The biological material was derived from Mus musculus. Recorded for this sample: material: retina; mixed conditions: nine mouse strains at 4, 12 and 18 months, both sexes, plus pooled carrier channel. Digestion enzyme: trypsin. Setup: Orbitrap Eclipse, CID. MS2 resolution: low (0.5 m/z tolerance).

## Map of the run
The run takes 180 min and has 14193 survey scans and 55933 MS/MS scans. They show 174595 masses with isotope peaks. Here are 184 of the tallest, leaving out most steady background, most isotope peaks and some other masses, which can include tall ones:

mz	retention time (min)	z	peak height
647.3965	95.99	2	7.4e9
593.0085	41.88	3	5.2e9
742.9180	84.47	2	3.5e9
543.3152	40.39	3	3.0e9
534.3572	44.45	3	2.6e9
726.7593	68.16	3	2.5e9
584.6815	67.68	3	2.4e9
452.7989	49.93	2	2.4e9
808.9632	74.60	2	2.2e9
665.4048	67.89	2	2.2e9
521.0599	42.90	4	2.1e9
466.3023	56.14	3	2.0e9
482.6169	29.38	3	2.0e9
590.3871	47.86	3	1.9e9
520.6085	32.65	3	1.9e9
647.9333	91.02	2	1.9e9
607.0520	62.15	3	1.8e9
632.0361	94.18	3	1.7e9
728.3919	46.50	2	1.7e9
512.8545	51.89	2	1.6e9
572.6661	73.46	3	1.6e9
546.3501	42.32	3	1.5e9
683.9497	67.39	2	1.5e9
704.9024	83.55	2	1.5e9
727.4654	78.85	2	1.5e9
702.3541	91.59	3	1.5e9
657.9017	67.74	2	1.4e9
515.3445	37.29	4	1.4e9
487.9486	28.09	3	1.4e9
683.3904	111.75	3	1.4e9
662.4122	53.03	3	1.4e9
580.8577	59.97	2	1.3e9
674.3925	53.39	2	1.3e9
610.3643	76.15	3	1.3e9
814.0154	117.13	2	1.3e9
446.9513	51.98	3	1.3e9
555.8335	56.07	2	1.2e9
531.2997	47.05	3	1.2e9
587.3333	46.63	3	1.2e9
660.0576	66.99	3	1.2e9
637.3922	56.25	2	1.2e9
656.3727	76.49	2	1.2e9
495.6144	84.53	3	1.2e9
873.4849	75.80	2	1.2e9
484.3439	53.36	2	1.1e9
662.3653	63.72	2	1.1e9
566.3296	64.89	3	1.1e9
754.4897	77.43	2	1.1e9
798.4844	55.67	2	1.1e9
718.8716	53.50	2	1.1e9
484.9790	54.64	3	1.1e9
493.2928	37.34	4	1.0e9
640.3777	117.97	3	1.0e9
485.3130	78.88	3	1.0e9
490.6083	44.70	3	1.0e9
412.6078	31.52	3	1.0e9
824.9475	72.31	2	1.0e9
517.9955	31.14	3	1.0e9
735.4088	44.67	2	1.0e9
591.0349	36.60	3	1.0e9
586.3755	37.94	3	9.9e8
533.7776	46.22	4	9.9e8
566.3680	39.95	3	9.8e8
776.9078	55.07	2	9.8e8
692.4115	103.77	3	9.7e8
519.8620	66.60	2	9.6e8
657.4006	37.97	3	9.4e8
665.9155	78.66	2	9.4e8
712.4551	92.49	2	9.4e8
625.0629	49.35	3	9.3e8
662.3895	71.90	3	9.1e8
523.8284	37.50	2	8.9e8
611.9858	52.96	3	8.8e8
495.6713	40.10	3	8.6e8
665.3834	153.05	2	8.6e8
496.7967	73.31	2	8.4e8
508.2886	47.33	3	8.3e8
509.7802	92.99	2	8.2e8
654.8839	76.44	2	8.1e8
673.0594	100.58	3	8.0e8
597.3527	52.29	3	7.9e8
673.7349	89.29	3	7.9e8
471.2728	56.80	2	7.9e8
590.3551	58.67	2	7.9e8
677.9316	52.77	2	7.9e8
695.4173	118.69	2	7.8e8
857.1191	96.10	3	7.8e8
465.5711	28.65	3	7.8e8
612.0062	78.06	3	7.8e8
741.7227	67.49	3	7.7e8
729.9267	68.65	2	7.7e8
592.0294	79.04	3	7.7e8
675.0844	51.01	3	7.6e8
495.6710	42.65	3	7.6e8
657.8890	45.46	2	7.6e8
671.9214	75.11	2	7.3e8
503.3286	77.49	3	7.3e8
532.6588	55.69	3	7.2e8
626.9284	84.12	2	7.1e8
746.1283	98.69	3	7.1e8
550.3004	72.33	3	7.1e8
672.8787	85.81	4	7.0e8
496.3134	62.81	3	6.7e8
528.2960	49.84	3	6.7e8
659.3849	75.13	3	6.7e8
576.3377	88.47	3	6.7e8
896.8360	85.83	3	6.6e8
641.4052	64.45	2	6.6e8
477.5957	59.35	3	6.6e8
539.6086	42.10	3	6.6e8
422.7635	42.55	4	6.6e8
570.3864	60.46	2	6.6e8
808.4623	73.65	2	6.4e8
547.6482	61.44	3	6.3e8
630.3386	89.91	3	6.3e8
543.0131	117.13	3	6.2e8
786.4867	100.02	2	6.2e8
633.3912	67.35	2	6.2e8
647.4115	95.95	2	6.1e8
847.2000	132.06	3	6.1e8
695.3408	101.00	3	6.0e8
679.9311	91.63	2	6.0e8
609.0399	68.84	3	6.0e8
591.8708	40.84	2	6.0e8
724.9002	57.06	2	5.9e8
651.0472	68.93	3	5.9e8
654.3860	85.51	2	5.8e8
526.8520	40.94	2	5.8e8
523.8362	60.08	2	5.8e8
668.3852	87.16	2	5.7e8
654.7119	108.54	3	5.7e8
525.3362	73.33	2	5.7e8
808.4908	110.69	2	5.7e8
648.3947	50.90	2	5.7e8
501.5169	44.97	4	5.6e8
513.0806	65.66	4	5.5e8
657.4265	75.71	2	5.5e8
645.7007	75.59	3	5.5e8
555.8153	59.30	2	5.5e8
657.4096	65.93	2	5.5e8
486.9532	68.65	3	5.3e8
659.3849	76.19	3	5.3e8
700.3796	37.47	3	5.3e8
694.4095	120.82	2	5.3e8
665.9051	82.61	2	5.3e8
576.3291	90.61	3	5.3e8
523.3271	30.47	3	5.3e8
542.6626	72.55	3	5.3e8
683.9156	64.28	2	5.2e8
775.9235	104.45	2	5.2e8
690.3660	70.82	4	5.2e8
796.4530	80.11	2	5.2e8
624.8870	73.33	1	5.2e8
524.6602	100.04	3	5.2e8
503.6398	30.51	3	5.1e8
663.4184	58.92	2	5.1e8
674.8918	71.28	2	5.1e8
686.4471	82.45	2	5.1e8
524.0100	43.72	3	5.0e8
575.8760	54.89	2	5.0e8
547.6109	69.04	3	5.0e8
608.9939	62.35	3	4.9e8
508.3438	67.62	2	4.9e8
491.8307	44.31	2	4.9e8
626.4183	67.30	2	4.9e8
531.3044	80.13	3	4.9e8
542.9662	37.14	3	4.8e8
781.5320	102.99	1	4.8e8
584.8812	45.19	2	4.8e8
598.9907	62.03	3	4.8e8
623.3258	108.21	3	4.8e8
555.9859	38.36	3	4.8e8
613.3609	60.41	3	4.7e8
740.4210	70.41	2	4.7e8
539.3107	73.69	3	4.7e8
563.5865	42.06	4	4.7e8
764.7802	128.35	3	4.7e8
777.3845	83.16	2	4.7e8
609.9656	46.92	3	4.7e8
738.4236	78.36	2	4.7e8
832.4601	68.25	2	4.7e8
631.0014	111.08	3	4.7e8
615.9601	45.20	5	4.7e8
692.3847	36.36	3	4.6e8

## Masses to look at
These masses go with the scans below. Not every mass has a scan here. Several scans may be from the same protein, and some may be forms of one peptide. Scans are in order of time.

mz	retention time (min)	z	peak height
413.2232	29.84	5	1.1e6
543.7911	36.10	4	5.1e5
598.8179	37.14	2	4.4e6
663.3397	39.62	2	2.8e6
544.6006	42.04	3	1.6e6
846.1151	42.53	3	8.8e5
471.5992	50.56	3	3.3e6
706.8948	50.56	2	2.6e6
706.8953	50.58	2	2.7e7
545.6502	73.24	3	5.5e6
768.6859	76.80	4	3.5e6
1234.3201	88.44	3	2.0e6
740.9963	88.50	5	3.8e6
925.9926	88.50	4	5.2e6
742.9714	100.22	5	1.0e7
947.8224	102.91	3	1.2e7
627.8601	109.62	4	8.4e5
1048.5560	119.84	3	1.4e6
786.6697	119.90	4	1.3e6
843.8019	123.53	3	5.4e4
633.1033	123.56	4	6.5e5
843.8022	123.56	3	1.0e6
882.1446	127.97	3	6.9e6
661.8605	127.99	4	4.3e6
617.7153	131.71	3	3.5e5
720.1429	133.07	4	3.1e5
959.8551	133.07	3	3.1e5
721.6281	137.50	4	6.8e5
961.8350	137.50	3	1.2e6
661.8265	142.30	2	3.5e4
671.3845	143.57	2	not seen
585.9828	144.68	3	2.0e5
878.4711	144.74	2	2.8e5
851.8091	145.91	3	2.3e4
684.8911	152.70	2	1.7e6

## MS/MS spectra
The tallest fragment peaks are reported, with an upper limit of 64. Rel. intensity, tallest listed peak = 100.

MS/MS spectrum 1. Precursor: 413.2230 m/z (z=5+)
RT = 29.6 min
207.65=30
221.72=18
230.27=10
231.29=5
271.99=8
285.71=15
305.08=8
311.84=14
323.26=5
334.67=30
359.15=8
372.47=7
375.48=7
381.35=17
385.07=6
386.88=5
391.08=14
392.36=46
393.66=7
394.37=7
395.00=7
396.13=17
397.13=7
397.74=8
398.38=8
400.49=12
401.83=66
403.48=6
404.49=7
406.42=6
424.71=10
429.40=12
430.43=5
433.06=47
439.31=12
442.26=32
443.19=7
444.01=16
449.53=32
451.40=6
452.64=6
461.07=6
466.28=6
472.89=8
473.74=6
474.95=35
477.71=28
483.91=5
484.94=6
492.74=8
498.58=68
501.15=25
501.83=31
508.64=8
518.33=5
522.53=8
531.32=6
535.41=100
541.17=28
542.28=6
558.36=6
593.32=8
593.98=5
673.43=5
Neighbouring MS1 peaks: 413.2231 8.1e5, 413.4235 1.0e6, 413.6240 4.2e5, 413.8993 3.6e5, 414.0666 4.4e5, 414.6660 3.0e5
ID: [TMTpro]-HQFC[Carbamidomethyl]ALHNQPPRPR (0.99)
Protein: Ubiquitin-like modifier-activating enzyme 1 (Uba1, Q02053)
Annotated peaks: 221.72 b1 2+; 285.71 b2 2+; 311.84 y5 2+; 334.67 y8 3+; 396.13 y10 3+; 400.49 b7 3+; 433.06 y7 2+; 439.31 b4 2+; 442.26 b1; 443.19 b1 iso1; 449.53 y11 3+; 474.95 b5 2+; 498.58 y12 3+; 501.15 y8 2+; 541.17 y13 3+; 593.32 y10 2+; 673.43 y11 2+

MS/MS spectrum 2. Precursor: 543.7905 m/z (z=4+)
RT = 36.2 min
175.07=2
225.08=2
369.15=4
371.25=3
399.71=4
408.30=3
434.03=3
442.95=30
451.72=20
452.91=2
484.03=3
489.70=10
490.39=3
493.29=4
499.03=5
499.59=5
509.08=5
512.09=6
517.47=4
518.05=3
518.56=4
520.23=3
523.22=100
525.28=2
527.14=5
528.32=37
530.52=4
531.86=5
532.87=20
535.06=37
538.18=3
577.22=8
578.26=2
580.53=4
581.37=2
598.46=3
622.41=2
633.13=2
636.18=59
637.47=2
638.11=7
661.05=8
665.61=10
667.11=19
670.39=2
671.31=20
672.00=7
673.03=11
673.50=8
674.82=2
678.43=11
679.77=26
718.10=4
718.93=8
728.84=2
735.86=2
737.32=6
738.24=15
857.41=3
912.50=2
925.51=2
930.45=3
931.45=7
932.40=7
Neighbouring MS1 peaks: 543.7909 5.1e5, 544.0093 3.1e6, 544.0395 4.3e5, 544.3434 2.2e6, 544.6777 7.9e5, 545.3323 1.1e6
ID: [TMTpro]-K[TMTpro]C[Carbamidomethyl]FPESHTTEATR (0.99)
Protein: Bleomycin hydrolase (Blmh, Q8R016)
Annotated peaks: 175.07 y1; 408.30 y7 2+; 442.95 y8-H2O 2+; 451.72 y8 2+; 523.22 b3 2+; 532.87 b8 3+; 577.22 y5; 578.26 y5 iso1; 636.18 b5 2+; 678.43 y6; 679.77 b6 2+; 737.32 b1

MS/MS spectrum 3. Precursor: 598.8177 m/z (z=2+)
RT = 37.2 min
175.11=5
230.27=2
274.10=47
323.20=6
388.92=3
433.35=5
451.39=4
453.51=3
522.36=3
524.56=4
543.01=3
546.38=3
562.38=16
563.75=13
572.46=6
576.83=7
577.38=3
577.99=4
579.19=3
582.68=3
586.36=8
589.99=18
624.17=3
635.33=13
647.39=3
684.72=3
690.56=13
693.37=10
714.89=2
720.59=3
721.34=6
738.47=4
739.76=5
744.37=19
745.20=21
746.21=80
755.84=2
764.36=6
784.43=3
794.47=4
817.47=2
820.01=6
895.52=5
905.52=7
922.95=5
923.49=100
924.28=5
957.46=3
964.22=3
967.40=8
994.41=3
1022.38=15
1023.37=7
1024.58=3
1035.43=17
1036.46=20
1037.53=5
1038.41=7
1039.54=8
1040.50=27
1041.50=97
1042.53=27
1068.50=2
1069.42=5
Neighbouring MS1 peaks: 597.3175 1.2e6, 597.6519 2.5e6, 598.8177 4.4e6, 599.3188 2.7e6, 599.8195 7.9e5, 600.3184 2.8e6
ID: [TMTpro]-QEMTEVR (0.98)
Protein: Lamin-B2 (Lmnb2, P21619)
Annotated peaks: 175.11 y1; 274.10 y2; 433.35 b1; 562.38 b2; 589.99 precursor-H2O 2+; 635.33 y5; 693.37 b3; 764.36 y6; 794.47 b4; 905.52 b5-H2O; 923.49 b5; 1022.38 b6; 1023.37 b6 iso1

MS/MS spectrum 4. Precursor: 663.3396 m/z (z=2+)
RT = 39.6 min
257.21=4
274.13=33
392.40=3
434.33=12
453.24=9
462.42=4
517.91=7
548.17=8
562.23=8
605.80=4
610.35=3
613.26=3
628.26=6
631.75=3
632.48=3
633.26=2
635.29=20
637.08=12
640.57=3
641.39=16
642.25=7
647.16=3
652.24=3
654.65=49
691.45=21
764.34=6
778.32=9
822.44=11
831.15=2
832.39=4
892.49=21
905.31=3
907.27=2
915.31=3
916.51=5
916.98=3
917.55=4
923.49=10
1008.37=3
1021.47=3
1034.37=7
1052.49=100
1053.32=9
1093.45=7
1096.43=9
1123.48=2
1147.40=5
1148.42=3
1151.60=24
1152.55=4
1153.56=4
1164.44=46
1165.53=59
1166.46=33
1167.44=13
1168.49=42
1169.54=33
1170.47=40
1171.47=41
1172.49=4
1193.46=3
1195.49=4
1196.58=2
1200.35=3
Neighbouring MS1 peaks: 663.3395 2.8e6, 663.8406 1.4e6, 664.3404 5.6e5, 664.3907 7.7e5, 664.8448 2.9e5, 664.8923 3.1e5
Against scan 3, the neutral mass is about 129.04 Da heavier. The peaks in common include scan 3's y2, y5 and y6. Moved by the same mass: scan 3's b1 to 562.23 (b2 here), b2 to 691.45 (b3 here), b3 to 822.44 (b4 here), b4 to 923.49 (b5 here), b5 to 1052.49 (b6 here).
ID: [TMTpro]-EQEMTEVR (0.99)
Protein: Lamin-B2 (Lmnb2, P21619)
Annotated peaks: 257.21 y2-NH3; 274.13 y2; 434.33 b1; 562.23 b2; 635.29 y5; 654.65 precursor-H2O 2+; 691.45 b3; 764.34 y6; 822.44 b4; 892.49 y7; 923.49 b5; 1052.49 b6; 1053.32 b6 iso1; 1151.60 b7; 1152.55 b7 iso1

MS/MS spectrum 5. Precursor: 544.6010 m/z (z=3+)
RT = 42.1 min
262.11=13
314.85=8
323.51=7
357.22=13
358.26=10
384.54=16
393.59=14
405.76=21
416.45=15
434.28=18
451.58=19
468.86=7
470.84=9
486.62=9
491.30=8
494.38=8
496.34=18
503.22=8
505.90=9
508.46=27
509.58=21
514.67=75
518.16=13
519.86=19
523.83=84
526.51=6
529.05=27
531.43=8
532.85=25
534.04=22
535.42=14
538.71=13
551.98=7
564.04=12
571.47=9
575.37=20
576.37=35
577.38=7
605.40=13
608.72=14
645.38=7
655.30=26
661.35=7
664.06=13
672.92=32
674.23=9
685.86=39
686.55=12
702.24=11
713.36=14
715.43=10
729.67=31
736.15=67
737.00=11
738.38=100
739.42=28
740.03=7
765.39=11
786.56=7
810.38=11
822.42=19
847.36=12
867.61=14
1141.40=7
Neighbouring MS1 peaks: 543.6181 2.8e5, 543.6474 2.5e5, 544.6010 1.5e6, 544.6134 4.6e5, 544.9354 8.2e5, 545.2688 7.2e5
ID: [TMTpro]-WGGC[Carbamidomethyl]GPHC[Carbamidomethyl]QLR (0.99)
Protein: Histone-lysine N-methyltransferase KMT5C (Kmt5c, Q6Q783)
Annotated peaks: 357.22 y5 2+; 405.76 y6 2+; 416.45 y3; 434.28 y7 2+; 491.30 b1; 514.67 y8 2+; 519.86 b7-H2O 2+; 529.05 b7 2+; 538.71 precursor-H2O 3+; 571.47 y10 2+; 576.37 y4; 605.40 b3; 608.72 b8 2+; 664.06 b9-H2O 2+; 672.92 b9 2+; 713.36 y5; 729.67 b10 2+; 765.39 b4; 810.38 y6; 822.42 b5; 867.61 y7; 1141.40 y10

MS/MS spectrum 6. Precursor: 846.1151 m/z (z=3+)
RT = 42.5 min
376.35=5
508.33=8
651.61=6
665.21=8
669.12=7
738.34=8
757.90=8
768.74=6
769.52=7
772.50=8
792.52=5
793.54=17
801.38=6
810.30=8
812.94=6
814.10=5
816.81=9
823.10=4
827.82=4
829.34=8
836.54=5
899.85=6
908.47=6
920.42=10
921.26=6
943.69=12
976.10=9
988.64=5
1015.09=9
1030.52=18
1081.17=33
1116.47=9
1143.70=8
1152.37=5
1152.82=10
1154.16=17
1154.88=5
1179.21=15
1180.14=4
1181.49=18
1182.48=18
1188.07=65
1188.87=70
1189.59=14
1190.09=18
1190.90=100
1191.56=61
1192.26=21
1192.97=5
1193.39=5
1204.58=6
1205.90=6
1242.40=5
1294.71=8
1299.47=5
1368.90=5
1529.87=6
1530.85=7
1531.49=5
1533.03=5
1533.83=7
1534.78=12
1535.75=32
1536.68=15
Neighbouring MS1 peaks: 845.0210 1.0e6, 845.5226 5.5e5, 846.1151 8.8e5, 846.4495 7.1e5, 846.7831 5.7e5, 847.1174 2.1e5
ID: [TMTpro]-ATSSSSSSSGVGMSVGQGR[Methyl]GK[TMTpro] (0.35)
Protein: Lamin-B2 (Lmnb2, P21619), if the peptide is right
Annotated peaks: 376.35 b1; 508.33 y2; 738.34 b5; 769.52 y13 2+; 812.94 y14 2+; 920.42 y6; 921.26 y6 iso1; 943.69 y17 2+; 1015.09 b19 2+; 1030.52 y19 2+; 1081.17 y20 2+; 1143.70 b10; 1294.71 y10; 1299.47 b12

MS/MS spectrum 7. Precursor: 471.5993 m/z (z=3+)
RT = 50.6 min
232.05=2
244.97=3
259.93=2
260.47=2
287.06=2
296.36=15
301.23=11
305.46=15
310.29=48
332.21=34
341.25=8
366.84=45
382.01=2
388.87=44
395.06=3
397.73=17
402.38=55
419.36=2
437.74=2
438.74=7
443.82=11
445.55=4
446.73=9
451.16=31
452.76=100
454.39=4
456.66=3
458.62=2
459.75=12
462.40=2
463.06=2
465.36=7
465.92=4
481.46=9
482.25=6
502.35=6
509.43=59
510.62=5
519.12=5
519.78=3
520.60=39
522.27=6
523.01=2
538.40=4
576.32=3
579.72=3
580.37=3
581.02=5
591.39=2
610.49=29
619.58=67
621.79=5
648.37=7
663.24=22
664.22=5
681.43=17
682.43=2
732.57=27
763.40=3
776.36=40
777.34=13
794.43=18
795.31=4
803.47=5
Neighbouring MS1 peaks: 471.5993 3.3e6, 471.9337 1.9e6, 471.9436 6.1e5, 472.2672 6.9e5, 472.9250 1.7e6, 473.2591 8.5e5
ID: [TMTpro]-NTVIATGGYGR (0.99)
Protein: Succinate dehydrogenase [ubiquinone] flavoprotein subunit, mitochondrial (Sdha, Q8K2B3)
Annotated peaks: 341.25 y7 2+; 397.73 y8 2+; 402.38 b5 2+; 419.36 b1; 452.76 b6 2+; 481.46 b7 2+; 509.43 y5; 510.62 y5 iso1; 520.60 b2; 610.49 y6; 619.58 b3; 681.43 y7; 682.43 y7 iso1; 732.57 b4; 794.43 y8; 795.31 y8 iso1

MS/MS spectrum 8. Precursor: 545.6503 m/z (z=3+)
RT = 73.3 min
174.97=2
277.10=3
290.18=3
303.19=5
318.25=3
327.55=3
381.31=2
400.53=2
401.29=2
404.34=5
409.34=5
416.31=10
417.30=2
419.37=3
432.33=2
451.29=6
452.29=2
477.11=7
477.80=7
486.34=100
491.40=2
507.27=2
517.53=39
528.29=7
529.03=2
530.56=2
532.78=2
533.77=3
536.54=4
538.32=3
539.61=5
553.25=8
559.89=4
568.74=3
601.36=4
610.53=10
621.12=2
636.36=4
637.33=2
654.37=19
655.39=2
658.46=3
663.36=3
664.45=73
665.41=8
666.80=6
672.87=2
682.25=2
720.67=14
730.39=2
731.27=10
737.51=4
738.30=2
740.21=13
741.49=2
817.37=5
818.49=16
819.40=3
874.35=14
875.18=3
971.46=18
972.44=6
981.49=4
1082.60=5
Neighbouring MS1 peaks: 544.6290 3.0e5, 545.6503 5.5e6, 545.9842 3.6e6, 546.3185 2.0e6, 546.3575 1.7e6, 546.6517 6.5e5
ID: [TMTpro]-VLFPGYTHLQR (0.99)
Protein: Argininosuccinate lyase (Asl, Q91YI0)
Annotated peaks: 277.10 y4 2+; 303.19 y2; 404.34 b1; 409.34 y6 2+; 416.31 y3; 417.30 y3 iso1; 486.34 y8 2+; 517.53 b2; 553.25 y4; 559.89 y9 2+; 601.36 b8-H2O 2+; 610.53 b8 2+; 654.37 y5; 655.39 y5 iso1; 664.45 b3; 665.41 b3 iso1; 666.80 b9 2+; 731.27 b10 2+; 817.37 y6; 818.49 b5; 819.40 b5 iso1; 874.35 y7; 875.18 y7 iso1; 971.46 y8; 972.44 y8 iso1; 981.49 b6; 1082.60 b7

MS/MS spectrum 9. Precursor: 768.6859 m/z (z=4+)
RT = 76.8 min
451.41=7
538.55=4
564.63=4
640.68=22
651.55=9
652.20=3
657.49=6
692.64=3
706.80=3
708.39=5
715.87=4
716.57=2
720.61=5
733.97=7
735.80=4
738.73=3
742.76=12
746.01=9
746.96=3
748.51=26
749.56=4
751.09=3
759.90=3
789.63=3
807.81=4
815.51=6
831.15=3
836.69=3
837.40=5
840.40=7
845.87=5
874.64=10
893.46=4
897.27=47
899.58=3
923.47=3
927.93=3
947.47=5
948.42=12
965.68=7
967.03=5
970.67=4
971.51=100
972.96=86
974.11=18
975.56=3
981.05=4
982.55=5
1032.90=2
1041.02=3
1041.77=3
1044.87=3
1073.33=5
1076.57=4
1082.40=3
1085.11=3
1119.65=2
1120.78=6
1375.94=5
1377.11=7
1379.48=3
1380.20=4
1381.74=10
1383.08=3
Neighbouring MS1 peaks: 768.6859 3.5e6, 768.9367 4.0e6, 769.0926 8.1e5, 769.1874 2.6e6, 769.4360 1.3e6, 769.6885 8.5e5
ID: [TMTpro]-AC[Carbamidomethyl]ALSIAESC[Carbamidomethyl]RPGDK[TMTpro]VPSIK[TMTpro] (0.99)
Protein: Succinate dehydrogenase [ubiquinone] flavoprotein subunit, mitochondrial (Sdha, Q8K2B3)
Annotated peaks: 451.41 y1; 564.63 y2; 640.68 y6 2+; 651.55 y3; 720.61 b4; 742.76 b15 3+; 748.51 y4; 749.56 y4 iso1; 874.64 b19 3+; 897.27 b14 2+; 1120.78 b8

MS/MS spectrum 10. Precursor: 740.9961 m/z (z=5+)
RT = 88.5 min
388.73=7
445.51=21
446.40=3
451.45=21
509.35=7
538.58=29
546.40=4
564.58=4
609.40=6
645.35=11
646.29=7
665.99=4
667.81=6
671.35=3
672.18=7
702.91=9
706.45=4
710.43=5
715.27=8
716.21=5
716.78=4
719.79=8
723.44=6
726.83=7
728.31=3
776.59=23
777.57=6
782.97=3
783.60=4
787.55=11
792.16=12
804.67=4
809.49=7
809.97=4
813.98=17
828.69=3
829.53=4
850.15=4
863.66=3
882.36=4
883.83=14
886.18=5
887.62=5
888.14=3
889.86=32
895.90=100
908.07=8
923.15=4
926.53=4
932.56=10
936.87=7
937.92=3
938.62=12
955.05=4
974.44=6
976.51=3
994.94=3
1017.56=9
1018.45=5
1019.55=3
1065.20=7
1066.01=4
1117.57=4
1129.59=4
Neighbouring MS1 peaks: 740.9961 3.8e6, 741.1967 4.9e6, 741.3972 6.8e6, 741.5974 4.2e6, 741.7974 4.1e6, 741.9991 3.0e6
ID: [TMTpro]-LQVMIQPSEDIVRPENGPEQPQAGSSASK[TMTpro] (0.90)
Protein: Sodium- and chloride-dependent GABA transporter 1 (Slc6a1, P31648)
Annotated peaks: 445.51 b5 2+; 451.45 y1; 538.58 y2; 546.40 b2; 609.40 y3; 645.35 b3; 715.27 y18 3+; 776.59 b4; 777.57 b4 iso1; 783.60 y5; 889.86 b5 or y23-H2O 3+; 895.90 y23 3+ or y15 2+; 938.62 y24 3+; 1017.56 b6; 1018.45 b6 iso1

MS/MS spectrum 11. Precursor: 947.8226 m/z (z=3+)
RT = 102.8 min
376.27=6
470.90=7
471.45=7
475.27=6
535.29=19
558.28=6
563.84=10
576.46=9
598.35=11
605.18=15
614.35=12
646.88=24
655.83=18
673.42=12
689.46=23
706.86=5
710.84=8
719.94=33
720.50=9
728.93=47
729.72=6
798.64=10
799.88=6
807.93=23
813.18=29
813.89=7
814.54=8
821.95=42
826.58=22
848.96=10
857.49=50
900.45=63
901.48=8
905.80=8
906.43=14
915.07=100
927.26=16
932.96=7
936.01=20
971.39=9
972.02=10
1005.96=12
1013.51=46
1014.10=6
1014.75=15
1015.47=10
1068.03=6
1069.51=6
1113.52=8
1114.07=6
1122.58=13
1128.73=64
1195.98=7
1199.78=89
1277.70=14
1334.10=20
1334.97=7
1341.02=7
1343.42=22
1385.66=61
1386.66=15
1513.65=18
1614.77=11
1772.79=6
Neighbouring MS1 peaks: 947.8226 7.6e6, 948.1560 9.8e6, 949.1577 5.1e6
ID: [TMTpro]-AVTLHDQGTTQWADLSSQFYLR (0.99)
Protein: Ubiquitin-like modifier-activating enzyme 1 (Uba1, Q02053)
Annotated peaks: 376.27 b1; 471.45 b6 2+; 475.27 b2; 535.29 b7 2+; 558.28 b3-H2O; 563.84 b8 2+; 576.46 b3; 598.35 y4; 614.35 b9 2+; 689.46 b4; 719.94 b11-H2O 2+; 728.93 b11 2+; 807.93 y13 2+; 813.18 b12-H2O 2+ or y6; 821.95 b12 2+; 826.58 b5; 857.49 b13 2+; 900.45 y7; 901.48 y7 iso1; 906.43 b14-NH3 2+ or b14-H2O 2+; 915.07 b14 2+; 971.39 b15 2+; 1005.96 b16-H2O 2+; 1013.51 y8; 1015.47 b16 2+; 1068.03 y18-H2O 2+; 1069.51 b7; 1113.52 b18-H2O 2+; 1122.58 b18 2+; 1128.73 y9; 1195.98 b19 2+; 1199.78 y10; 1277.70 b20 2+; 1334.10 b21 2+; 1385.66 y11; 1386.66 y11 iso1; 1513.65 y12; 1614.77 y13; 1772.79 y15

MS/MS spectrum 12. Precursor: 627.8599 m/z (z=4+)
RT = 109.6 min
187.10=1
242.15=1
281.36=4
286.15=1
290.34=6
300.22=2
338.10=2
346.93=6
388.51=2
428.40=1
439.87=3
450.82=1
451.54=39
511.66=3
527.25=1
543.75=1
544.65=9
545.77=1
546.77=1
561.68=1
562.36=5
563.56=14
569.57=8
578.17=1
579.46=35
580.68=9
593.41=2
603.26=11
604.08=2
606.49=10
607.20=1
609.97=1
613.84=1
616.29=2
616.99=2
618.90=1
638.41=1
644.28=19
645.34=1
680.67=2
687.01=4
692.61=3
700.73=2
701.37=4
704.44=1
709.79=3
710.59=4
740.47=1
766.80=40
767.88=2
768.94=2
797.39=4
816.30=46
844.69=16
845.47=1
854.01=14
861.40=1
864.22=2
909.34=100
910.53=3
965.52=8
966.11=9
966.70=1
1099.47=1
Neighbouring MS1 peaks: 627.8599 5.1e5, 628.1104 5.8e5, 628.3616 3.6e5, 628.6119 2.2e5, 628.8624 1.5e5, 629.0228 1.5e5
ID: [TMTpro]-LLC[Carbamidomethyl]EHQFSVIVGELQK[TMTpro] (0.99)
Protein: Nuclear pore complex protein Nup155 (Nup155, Q99P88)
Annotated peaks: 290.34 y2 2+; 346.93 y3 2+; 439.87 y5 2+; 451.54 y1; 562.36 y2-NH3; 579.46 y2; 692.61 y3; 709.79 b9 2+; 766.80 b10 2+; 816.30 b11 2+; 844.69 b12 2+; 909.34 b13 2+; 965.52 b14 2+

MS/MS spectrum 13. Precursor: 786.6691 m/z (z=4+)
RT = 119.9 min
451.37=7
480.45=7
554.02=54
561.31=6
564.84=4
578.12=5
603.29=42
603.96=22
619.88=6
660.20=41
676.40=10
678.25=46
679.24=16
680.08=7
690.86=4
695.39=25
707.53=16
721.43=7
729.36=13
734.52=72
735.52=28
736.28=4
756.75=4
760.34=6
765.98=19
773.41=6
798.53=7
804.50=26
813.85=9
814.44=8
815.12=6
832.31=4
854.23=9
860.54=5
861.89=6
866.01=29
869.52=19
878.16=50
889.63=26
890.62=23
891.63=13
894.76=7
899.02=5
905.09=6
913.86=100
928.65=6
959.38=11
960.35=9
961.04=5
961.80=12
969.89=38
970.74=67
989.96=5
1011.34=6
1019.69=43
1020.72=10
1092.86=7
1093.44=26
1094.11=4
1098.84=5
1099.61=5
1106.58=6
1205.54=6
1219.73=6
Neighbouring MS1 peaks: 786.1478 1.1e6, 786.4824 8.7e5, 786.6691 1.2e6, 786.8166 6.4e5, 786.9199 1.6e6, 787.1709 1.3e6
ID: [TMTpro]-LNSDPQFVLAQNVGTTHDLLDIC[Carbamidomethyl]LR (0.99)
Protein: Bleomycin hydrolase (Blmh, Q8R016)
Annotated peaks: 554.02 b7 2+; 561.31 y4; 676.40 y5; 695.39 b10 2+; 707.53 y12 2+; 729.36 y19 3+; 734.52 b4; 735.52 b4 iso1; 813.85 y14 2+; 866.01 b13 2+; 878.16 y15 2+; 913.86 y16 2+; 959.38 b6; 969.89 y17 2+; 1019.69 y18 2+; 1093.44 y19 2+; 1106.58 b7

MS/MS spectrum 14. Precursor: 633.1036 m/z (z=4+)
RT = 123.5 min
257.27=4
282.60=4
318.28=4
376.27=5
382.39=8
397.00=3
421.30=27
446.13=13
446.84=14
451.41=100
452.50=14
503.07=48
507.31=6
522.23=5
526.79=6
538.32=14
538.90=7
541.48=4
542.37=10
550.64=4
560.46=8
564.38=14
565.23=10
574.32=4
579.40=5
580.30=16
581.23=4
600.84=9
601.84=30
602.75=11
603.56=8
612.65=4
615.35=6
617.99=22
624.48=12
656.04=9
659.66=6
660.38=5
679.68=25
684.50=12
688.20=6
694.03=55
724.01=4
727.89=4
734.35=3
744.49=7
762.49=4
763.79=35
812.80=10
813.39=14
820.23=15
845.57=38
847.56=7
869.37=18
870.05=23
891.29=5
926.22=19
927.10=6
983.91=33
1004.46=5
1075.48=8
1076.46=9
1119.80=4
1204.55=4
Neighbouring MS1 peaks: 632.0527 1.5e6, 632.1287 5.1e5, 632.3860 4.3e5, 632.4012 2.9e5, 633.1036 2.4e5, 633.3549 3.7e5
ID: [TMTpro]-AMQQQLAEYQELLDIK[TMTpro] (0.99)
Protein: Lamin-B2 (Lmnb2, P21619)
Annotated peaks: 376.27 b1; 382.39 b4 2+; 397.00 y4 2+; 451.41 y1; 452.50 y1 iso1; 503.07 b6 2+; 507.31 b2; 564.38 y2; 679.68 y3; 684.50 b9 2+; 763.79 y10 2+; 813.39 b11 2+; 820.23 y11 2+; 926.22 b13 2+; 983.91 b14 2+

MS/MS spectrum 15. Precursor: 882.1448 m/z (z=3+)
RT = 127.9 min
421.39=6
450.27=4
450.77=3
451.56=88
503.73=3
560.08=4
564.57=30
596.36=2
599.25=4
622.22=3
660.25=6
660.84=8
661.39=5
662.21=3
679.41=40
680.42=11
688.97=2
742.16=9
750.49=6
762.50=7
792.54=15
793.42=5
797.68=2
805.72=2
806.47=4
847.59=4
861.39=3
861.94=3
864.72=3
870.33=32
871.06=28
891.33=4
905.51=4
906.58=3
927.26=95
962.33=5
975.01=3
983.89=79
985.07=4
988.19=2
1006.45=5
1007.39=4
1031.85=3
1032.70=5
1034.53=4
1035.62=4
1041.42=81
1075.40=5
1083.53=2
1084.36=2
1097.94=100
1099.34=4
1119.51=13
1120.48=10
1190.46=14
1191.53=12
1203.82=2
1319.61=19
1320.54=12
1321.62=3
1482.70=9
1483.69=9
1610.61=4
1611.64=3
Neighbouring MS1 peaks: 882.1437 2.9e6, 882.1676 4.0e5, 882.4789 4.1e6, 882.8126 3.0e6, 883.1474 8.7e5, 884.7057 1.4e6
Relative to scan 14, this peptide measures about 115.03 Da heavier. Recurring here: that scan's y1, y2 and y3. Shifted by that mass, divided by the ion's charge: that scan's b2 to 622.22 (b3 here), b9 2+ to 742.16 (b10 2+ here), b13 2+ to 983.89 (b14 2+ here), b14 2+ to 1041.42 (b15 2+ here).
ID: [TMTpro]-DAMQQQLAEYQELLDIK[TMTpro] (0.99)
Protein: Lamin-B2 (Lmnb2, P21619)
Annotated peaks: 451.56 y1; 564.57 y2; 622.22 b3; 679.41 y3; 680.42 y3 iso1; 742.16 b10 2+; 750.49 b4; 792.54 y4; 793.42 y4 iso1; 870.33 b12 2+; 905.51 y5; 906.58 y5 iso1; 927.26 b13 2+; 983.89 b14 2+; 1006.45 b6; 1007.39 b6 iso1; 1034.53 y6; 1035.62 y6 iso1; 1041.42 b15 2+; 1097.94 b16 2+; 1119.51 b7; 1120.48 b7 iso1; 1190.46 b8; 1191.53 b8 iso1; 1319.61 b9; 1320.54 b9 iso1; 1482.70 b10; 1483.69 b10 iso1; 1610.61 b11; 1611.64 b11 iso1

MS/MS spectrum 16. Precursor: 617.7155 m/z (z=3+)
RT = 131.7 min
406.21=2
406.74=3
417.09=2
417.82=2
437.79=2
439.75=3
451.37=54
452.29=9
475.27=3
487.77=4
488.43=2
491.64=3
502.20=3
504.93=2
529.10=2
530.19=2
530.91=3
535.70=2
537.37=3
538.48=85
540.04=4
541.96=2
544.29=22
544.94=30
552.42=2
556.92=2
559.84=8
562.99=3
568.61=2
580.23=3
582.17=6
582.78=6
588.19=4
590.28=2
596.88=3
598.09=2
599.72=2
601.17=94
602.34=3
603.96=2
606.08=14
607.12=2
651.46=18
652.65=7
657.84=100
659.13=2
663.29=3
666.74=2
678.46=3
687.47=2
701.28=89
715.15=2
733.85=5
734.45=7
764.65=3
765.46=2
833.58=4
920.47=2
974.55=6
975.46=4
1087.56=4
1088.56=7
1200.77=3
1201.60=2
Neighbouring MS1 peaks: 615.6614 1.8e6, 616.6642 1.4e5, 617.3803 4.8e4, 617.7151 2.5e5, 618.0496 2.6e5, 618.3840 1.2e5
ID: [TMTpro]-VYFPYLLISK[TMTpro] (0.99)
Protein: DNA polymerase delta catalytic subunit (Pold1, P52431)
Annotated peaks: 451.37 y1; 452.29 y1 iso1; 487.77 b5 2+; 538.48 y2; 544.29 b6 2+; 601.17 b7 2+; 651.46 y3; 652.65 y3 iso1; 657.84 b8 2+; 701.28 b9 2+; 764.65 y4; 974.55 b5; 975.46 b5 iso1; 1087.56 b6; 1200.77 b7; 1201.60 b7 iso1

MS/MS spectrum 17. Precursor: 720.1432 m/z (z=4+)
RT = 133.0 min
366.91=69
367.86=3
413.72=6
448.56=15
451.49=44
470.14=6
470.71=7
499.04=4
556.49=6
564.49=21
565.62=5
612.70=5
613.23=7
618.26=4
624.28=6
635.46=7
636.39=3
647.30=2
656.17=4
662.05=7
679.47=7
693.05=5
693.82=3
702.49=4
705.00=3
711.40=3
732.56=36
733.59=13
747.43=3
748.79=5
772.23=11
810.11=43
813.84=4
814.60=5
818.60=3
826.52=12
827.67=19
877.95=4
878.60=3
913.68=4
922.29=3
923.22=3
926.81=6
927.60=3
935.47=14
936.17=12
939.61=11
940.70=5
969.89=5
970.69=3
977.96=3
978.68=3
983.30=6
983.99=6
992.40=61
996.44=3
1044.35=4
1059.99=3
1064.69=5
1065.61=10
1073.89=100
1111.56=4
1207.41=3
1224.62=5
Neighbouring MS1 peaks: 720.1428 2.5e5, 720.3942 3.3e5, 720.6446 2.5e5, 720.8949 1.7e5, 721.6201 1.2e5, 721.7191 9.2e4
ID: [TMTpro]-VQFFIGDLC[Carbamidomethyl]NQQDLYPALK[TMTpro] (0.99)
Protein: Sterol-4-alpha-carboxylate 3-dehydrogenase, decarboxylating (Nsdhl, Q9R1J0)
Annotated peaks: 366.91 y4 2+; 448.56 y5 2+; 451.49 y1; 564.49 y2; 565.62 y2 iso1; 635.46 y3; 636.39 y3 iso1; 679.47 b3; 693.05 b9 2+; 732.56 y4; 733.59 y4 iso1; 747.43 y10 2+; 826.52 b4; 827.67 y11 2+; 935.47 b13 2+; 939.61 b5; 940.70 b5 iso1; 978.68 b6-H2O; 992.40 b14 2+; 1073.89 b15 2+; 1111.56 b7

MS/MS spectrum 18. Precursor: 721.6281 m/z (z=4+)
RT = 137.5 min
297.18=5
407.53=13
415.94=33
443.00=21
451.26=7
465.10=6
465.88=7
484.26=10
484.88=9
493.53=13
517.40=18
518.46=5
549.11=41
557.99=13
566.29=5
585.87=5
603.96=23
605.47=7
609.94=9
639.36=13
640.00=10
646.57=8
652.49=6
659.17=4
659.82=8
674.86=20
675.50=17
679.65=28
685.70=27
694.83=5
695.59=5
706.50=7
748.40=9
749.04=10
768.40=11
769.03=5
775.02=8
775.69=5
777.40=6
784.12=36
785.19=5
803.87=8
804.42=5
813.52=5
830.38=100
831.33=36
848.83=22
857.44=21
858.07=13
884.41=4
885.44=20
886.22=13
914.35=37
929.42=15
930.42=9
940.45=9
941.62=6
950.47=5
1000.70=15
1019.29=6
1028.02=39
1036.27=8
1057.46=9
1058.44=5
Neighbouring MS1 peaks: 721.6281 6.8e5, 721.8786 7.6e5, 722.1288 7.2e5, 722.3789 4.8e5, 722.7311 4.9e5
ID: [TMTpro]-VLPAQATEYAFAFIQVPQDEDAR (0.99)
Protein: Staphylococcal nuclease domain-containing protein 1 (Snd1, Q78PY7)
Annotated peaks: 415.94 y7 2+; 517.40 b2; 518.46 b2 iso1; 585.87 y10 2+; 605.47 y5; 694.83 y12 2+; 748.40 b11 2+; 768.40 y13 2+; 775.02 b12-H2O 2+; 784.12 b12 2+; 803.87 y14 2+; 813.52 b5; 830.38 y7; 831.33 y7 iso1; 857.44 b13 2+; 884.41 b6; 885.44 y15 2+; 914.35 b14 2+; 929.42 y8; 930.42 y8 iso1; 1000.70 y17 2+; 1028.02 b16 2+; 1036.27 y18 2+; 1057.46 y9; 1058.44 y9 iso1

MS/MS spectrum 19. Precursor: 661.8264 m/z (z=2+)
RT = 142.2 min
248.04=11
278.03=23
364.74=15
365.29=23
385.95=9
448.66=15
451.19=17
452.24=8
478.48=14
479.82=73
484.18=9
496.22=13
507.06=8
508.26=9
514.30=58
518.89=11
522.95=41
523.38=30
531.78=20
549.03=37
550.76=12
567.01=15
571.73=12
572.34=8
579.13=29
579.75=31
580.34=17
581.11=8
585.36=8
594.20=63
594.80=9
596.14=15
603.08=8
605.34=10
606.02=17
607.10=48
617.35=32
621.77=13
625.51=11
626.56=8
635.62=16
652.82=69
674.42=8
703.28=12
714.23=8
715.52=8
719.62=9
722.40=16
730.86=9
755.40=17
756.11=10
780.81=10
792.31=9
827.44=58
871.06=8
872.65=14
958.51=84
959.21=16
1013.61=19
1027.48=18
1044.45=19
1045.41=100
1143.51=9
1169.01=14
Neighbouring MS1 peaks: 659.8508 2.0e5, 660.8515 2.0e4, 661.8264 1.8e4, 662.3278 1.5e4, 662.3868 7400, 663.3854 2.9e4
ID: [TMTpro]-FDFLMSC[Carbamidomethyl]V (0.99)
Protein: Sodium- and chloride-dependent GABA transporter 1 (Slc6a1, P31648)
Annotated peaks: 278.03 y2; 365.29 y3; 496.22 y4; 652.82 precursor-H2O 2+; 714.23 b3; 827.44 b4; 958.51 b5; 1027.48 b6-H2O; 1045.41 b6

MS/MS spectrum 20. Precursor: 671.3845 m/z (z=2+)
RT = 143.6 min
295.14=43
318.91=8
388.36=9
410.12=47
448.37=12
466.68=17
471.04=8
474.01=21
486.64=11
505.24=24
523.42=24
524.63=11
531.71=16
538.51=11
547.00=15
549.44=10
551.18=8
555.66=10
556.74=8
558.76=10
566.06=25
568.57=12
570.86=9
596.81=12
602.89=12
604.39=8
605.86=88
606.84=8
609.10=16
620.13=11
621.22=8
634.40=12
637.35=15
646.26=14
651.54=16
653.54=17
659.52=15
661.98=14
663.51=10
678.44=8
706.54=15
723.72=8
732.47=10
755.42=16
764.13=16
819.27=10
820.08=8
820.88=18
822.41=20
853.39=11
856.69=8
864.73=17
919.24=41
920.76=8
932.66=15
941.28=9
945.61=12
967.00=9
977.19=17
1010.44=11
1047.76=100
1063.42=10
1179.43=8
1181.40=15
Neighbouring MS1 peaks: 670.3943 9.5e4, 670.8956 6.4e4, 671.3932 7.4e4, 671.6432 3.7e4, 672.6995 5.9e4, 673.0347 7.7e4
ID: [TMTpro]-SINSILDYI (0.99)
Protein: COP9 signalosome complex subunit 2 (Cops2, P61202)
Annotated peaks: 295.14 y2; 410.12 y3; 505.24 b2 or y4-H2O; 523.42 y4; 706.54 b4; 932.66 b6; 1047.76 b7

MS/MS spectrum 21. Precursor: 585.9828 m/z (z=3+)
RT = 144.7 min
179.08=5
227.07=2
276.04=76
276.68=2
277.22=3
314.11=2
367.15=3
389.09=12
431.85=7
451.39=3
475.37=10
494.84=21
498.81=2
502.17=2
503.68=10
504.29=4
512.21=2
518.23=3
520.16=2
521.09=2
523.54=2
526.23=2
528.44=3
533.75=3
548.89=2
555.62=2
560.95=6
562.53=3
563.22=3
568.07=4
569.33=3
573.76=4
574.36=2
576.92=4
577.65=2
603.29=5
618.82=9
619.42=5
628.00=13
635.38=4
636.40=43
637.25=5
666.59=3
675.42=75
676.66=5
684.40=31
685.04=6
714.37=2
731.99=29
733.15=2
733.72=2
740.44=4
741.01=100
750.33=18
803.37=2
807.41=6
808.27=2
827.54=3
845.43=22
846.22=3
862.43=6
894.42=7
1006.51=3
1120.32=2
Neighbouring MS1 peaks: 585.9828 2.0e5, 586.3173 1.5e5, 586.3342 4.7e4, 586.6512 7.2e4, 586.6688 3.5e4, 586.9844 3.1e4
ID: [TMTpro]-AFLPESGFTILPC[Carbamidomethyl] (0.99)
Protein: Histone-lysine N-methyltransferase KMT5C (Kmt5c, Q6Q783)
Annotated peaks: 179.08 y1; 276.04 y2; 389.09 y3; 475.37 b6 2+; 494.84 b7-H2O 2+; 502.17 y4; 503.68 b7 2+; 603.29 y5; 618.82 b9-H2O 2+; 628.00 b9 2+; 636.40 b3; 637.25 b3 iso1; 675.42 b10-H2O 2+; 684.40 b10 2+; 731.99 b11-H2O 2+; 741.01 b11 2+; 750.33 y6; 807.41 y7; 808.27 y7 iso1; 845.43 b5-NH3; 862.43 b5; 894.42 y8; 1006.51 b7

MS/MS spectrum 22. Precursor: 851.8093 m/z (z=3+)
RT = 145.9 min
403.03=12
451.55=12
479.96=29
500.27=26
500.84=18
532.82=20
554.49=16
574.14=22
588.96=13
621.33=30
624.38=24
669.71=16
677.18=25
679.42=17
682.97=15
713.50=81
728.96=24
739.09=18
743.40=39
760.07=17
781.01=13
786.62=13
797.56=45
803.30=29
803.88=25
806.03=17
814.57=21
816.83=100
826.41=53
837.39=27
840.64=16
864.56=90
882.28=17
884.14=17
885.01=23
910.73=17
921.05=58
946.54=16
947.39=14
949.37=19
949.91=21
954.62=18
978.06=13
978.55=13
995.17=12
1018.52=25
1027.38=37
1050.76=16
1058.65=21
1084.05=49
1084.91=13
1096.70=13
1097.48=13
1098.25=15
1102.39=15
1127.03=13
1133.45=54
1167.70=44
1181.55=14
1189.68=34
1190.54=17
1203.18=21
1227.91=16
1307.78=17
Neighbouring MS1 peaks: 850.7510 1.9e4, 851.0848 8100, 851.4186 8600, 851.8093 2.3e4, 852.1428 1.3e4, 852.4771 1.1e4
ID: [TMTpro]-FISSPFLAC[Carbamidomethyl]EDGVLGGVIVLR (0.90)
Protein: Threonine aspartase 1 (Tasp1, Q8R1G1)
Annotated peaks: 500.27 y4; 624.38 a3; 713.50 y7; 728.96 b10 2+; 806.03 b12-H2O 2+; 826.41 y8; 864.56 b13 2+; 921.05 b14 2+; 949.37 b15 2+; 978.06 b16 2+; 995.17 y19 2+; 1027.38 b17 2+; 1084.05 b18 2+; 1096.70 b7; 1133.45 b19 2+; 1167.70 b8

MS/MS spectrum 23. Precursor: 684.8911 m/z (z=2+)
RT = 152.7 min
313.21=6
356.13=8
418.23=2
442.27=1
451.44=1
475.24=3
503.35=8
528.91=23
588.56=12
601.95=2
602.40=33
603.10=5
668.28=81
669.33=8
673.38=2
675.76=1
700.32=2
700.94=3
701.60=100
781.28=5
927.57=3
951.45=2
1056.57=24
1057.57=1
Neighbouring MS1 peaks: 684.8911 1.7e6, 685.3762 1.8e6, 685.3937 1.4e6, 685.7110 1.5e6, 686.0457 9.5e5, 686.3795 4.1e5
ID: [TMTpro]-LGLIPEEFF (0.99)
Protein: ATP synthase peripheral stalk subunit b, mitochondrial (Atp5pb, Q9CQQ7)
Annotated peaks: 313.21 y2; 418.23 b1; 442.27 y3; 475.24 b2; 588.56 b3; 668.28 y5; 669.33 y5 iso1; 701.60 b4; 781.28 y6; 927.57 b6; 1056.57 b7; 1057.57 b7 iso1

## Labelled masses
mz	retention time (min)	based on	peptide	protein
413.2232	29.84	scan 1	[TMTpro]-HQFC[Carbamidomethyl]ALHNQPPRPR	Uba1
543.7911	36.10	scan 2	[TMTpro]-K[TMTpro]C[Carbamidomethyl]FPESHTTEATR	Blmh
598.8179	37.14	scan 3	[TMTpro]-QEMTEVR	Lmnb2
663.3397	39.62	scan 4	[TMTpro]-EQEMTEVR	Lmnb2
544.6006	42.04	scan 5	[TMTpro]-WGGC[Carbamidomethyl]GPHC[Carbamidomethyl]QLR	Kmt5c
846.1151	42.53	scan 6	[TMTpro]-ATSSSSSSSGVGMSVGQGR[Methyl]GK[TMTpro] (only a guess)	Lmnb2, if the peptide is right
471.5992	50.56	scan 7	[TMTpro]-NTVIATGGYGR	Sdha
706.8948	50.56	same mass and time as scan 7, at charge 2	[TMTpro]-NTVIATGGYGR	Sdha
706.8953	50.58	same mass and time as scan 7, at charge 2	[TMTpro]-NTVIATGGYGR	Sdha
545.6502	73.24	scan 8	[TMTpro]-VLFPGYTHLQR	Asl
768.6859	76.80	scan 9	[TMTpro]-AC[Carbamidomethyl]ALSIAESC[Carbamidomethyl]RPGDK[TMTpro]VPSIK[TMTpro]	Sdha
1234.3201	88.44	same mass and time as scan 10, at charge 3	[TMTpro]-LQVMIQPSEDIVRPENGPEQPQAGSSASK[TMTpro]	Slc6a1
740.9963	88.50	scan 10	[TMTpro]-LQVMIQPSEDIVRPENGPEQPQAGSSASK[TMTpro]	Slc6a1
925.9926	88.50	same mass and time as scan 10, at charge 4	[TMTpro]-LQVMIQPSEDIVRPENGPEQPQAGSSASK[TMTpro]	Slc6a1
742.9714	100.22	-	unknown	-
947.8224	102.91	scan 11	[TMTpro]-AVTLHDQGTTQWADLSSQFYLR	Uba1
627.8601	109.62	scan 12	[TMTpro]-LLC[Carbamidomethyl]EHQFSVIVGELQK[TMTpro]	Nup155
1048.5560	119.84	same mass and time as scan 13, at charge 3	[TMTpro]-LNSDPQFVLAQNVGTTHDLLDIC[Carbamidomethyl]LR	Blmh
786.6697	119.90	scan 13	[TMTpro]-LNSDPQFVLAQNVGTTHDLLDIC[Carbamidomethyl]LR	Blmh
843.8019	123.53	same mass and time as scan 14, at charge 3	[TMTpro]-AMQQQLAEYQELLDIK[TMTpro]	Lmnb2
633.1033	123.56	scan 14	[TMTpro]-AMQQQLAEYQELLDIK[TMTpro]	Lmnb2
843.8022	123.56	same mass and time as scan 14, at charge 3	[TMTpro]-AMQQQLAEYQELLDIK[TMTpro]	Lmnb2
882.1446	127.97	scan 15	[TMTpro]-DAMQQQLAEYQELLDIK[TMTpro]	Lmnb2
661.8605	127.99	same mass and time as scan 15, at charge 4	[TMTpro]-DAMQQQLAEYQELLDIK[TMTpro]	Lmnb2
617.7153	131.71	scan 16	[TMTpro]-VYFPYLLISK[TMTpro]	Pold1
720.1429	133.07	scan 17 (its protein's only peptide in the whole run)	[TMTpro]-VQFFIGDLC[Carbamidomethyl]NQQDLYPALK[TMTpro]	Nsdhl (rests on one peptide)
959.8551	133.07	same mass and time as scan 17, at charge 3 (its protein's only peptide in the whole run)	[TMTpro]-VQFFIGDLC[Carbamidomethyl]NQQDLYPALK[TMTpro]	Nsdhl (rests on one peptide)
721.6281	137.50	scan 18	[TMTpro]-VLPAQATEYAFAFIQVPQDEDAR	Snd1
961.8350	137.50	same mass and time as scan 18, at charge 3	[TMTpro]-VLPAQATEYAFAFIQVPQDEDAR	Snd1
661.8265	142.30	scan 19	[TMTpro]-FDFLMSC[Carbamidomethyl]V	Slc6a1
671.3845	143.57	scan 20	[TMTpro]-SINSILDYI	Cops2
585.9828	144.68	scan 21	[TMTpro]-AFLPESGFTILPC[Carbamidomethyl]	Kmt5c
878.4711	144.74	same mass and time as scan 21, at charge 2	[TMTpro]-AFLPESGFTILPC[Carbamidomethyl]	Kmt5c
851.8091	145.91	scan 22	[TMTpro]-FISSPFLAC[Carbamidomethyl]EDGVLGGVIVLR	Tasp1
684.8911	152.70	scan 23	[TMTpro]-LGLIPEEFF	Atp5pb

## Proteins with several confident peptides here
- Scans 1 and 11: 2 peptides of Ubiquitin-like modifier-activating enzyme 1 (Uba1, Q02053). These scans cover residues 98-119 and 337-350 of its 1058 residues.
- Scans 2 and 13: 2 peptides of Bleomycin hydrolase (Blmh, Q8R016). These scans cover residues 18-42 and 163-175 of its 455 residues.
- Scans 3, 4, 14 and 15: 4 peptides of Lamin-B2 (Lmnb2, P21619). These scans cover residues 335-359 of its 596 residues. Scan 6 may belong here too.
- Scans 5 and 21: 2 peptides of Histone-lysine N-methyltransferase KMT5C (Kmt5c, Q6Q783). These scans cover residues 99-111 and 361-371 of its 468 residues.
- Scans 7 and 9: 2 peptides of Succinate dehydrogenase [ubiquinone] flavoprotein subunit, mitochondrial (Sdha, Q8K2B3). These scans cover residues 251-261 and 466-485 of its 664 residues.
- Scans 10 and 19: 2 peptides of Sodium- and chloride-dependent GABA transporter 1 (Slc6a1, P31648). These scans cover residues 51-58 and 567-595 of its 599 residues.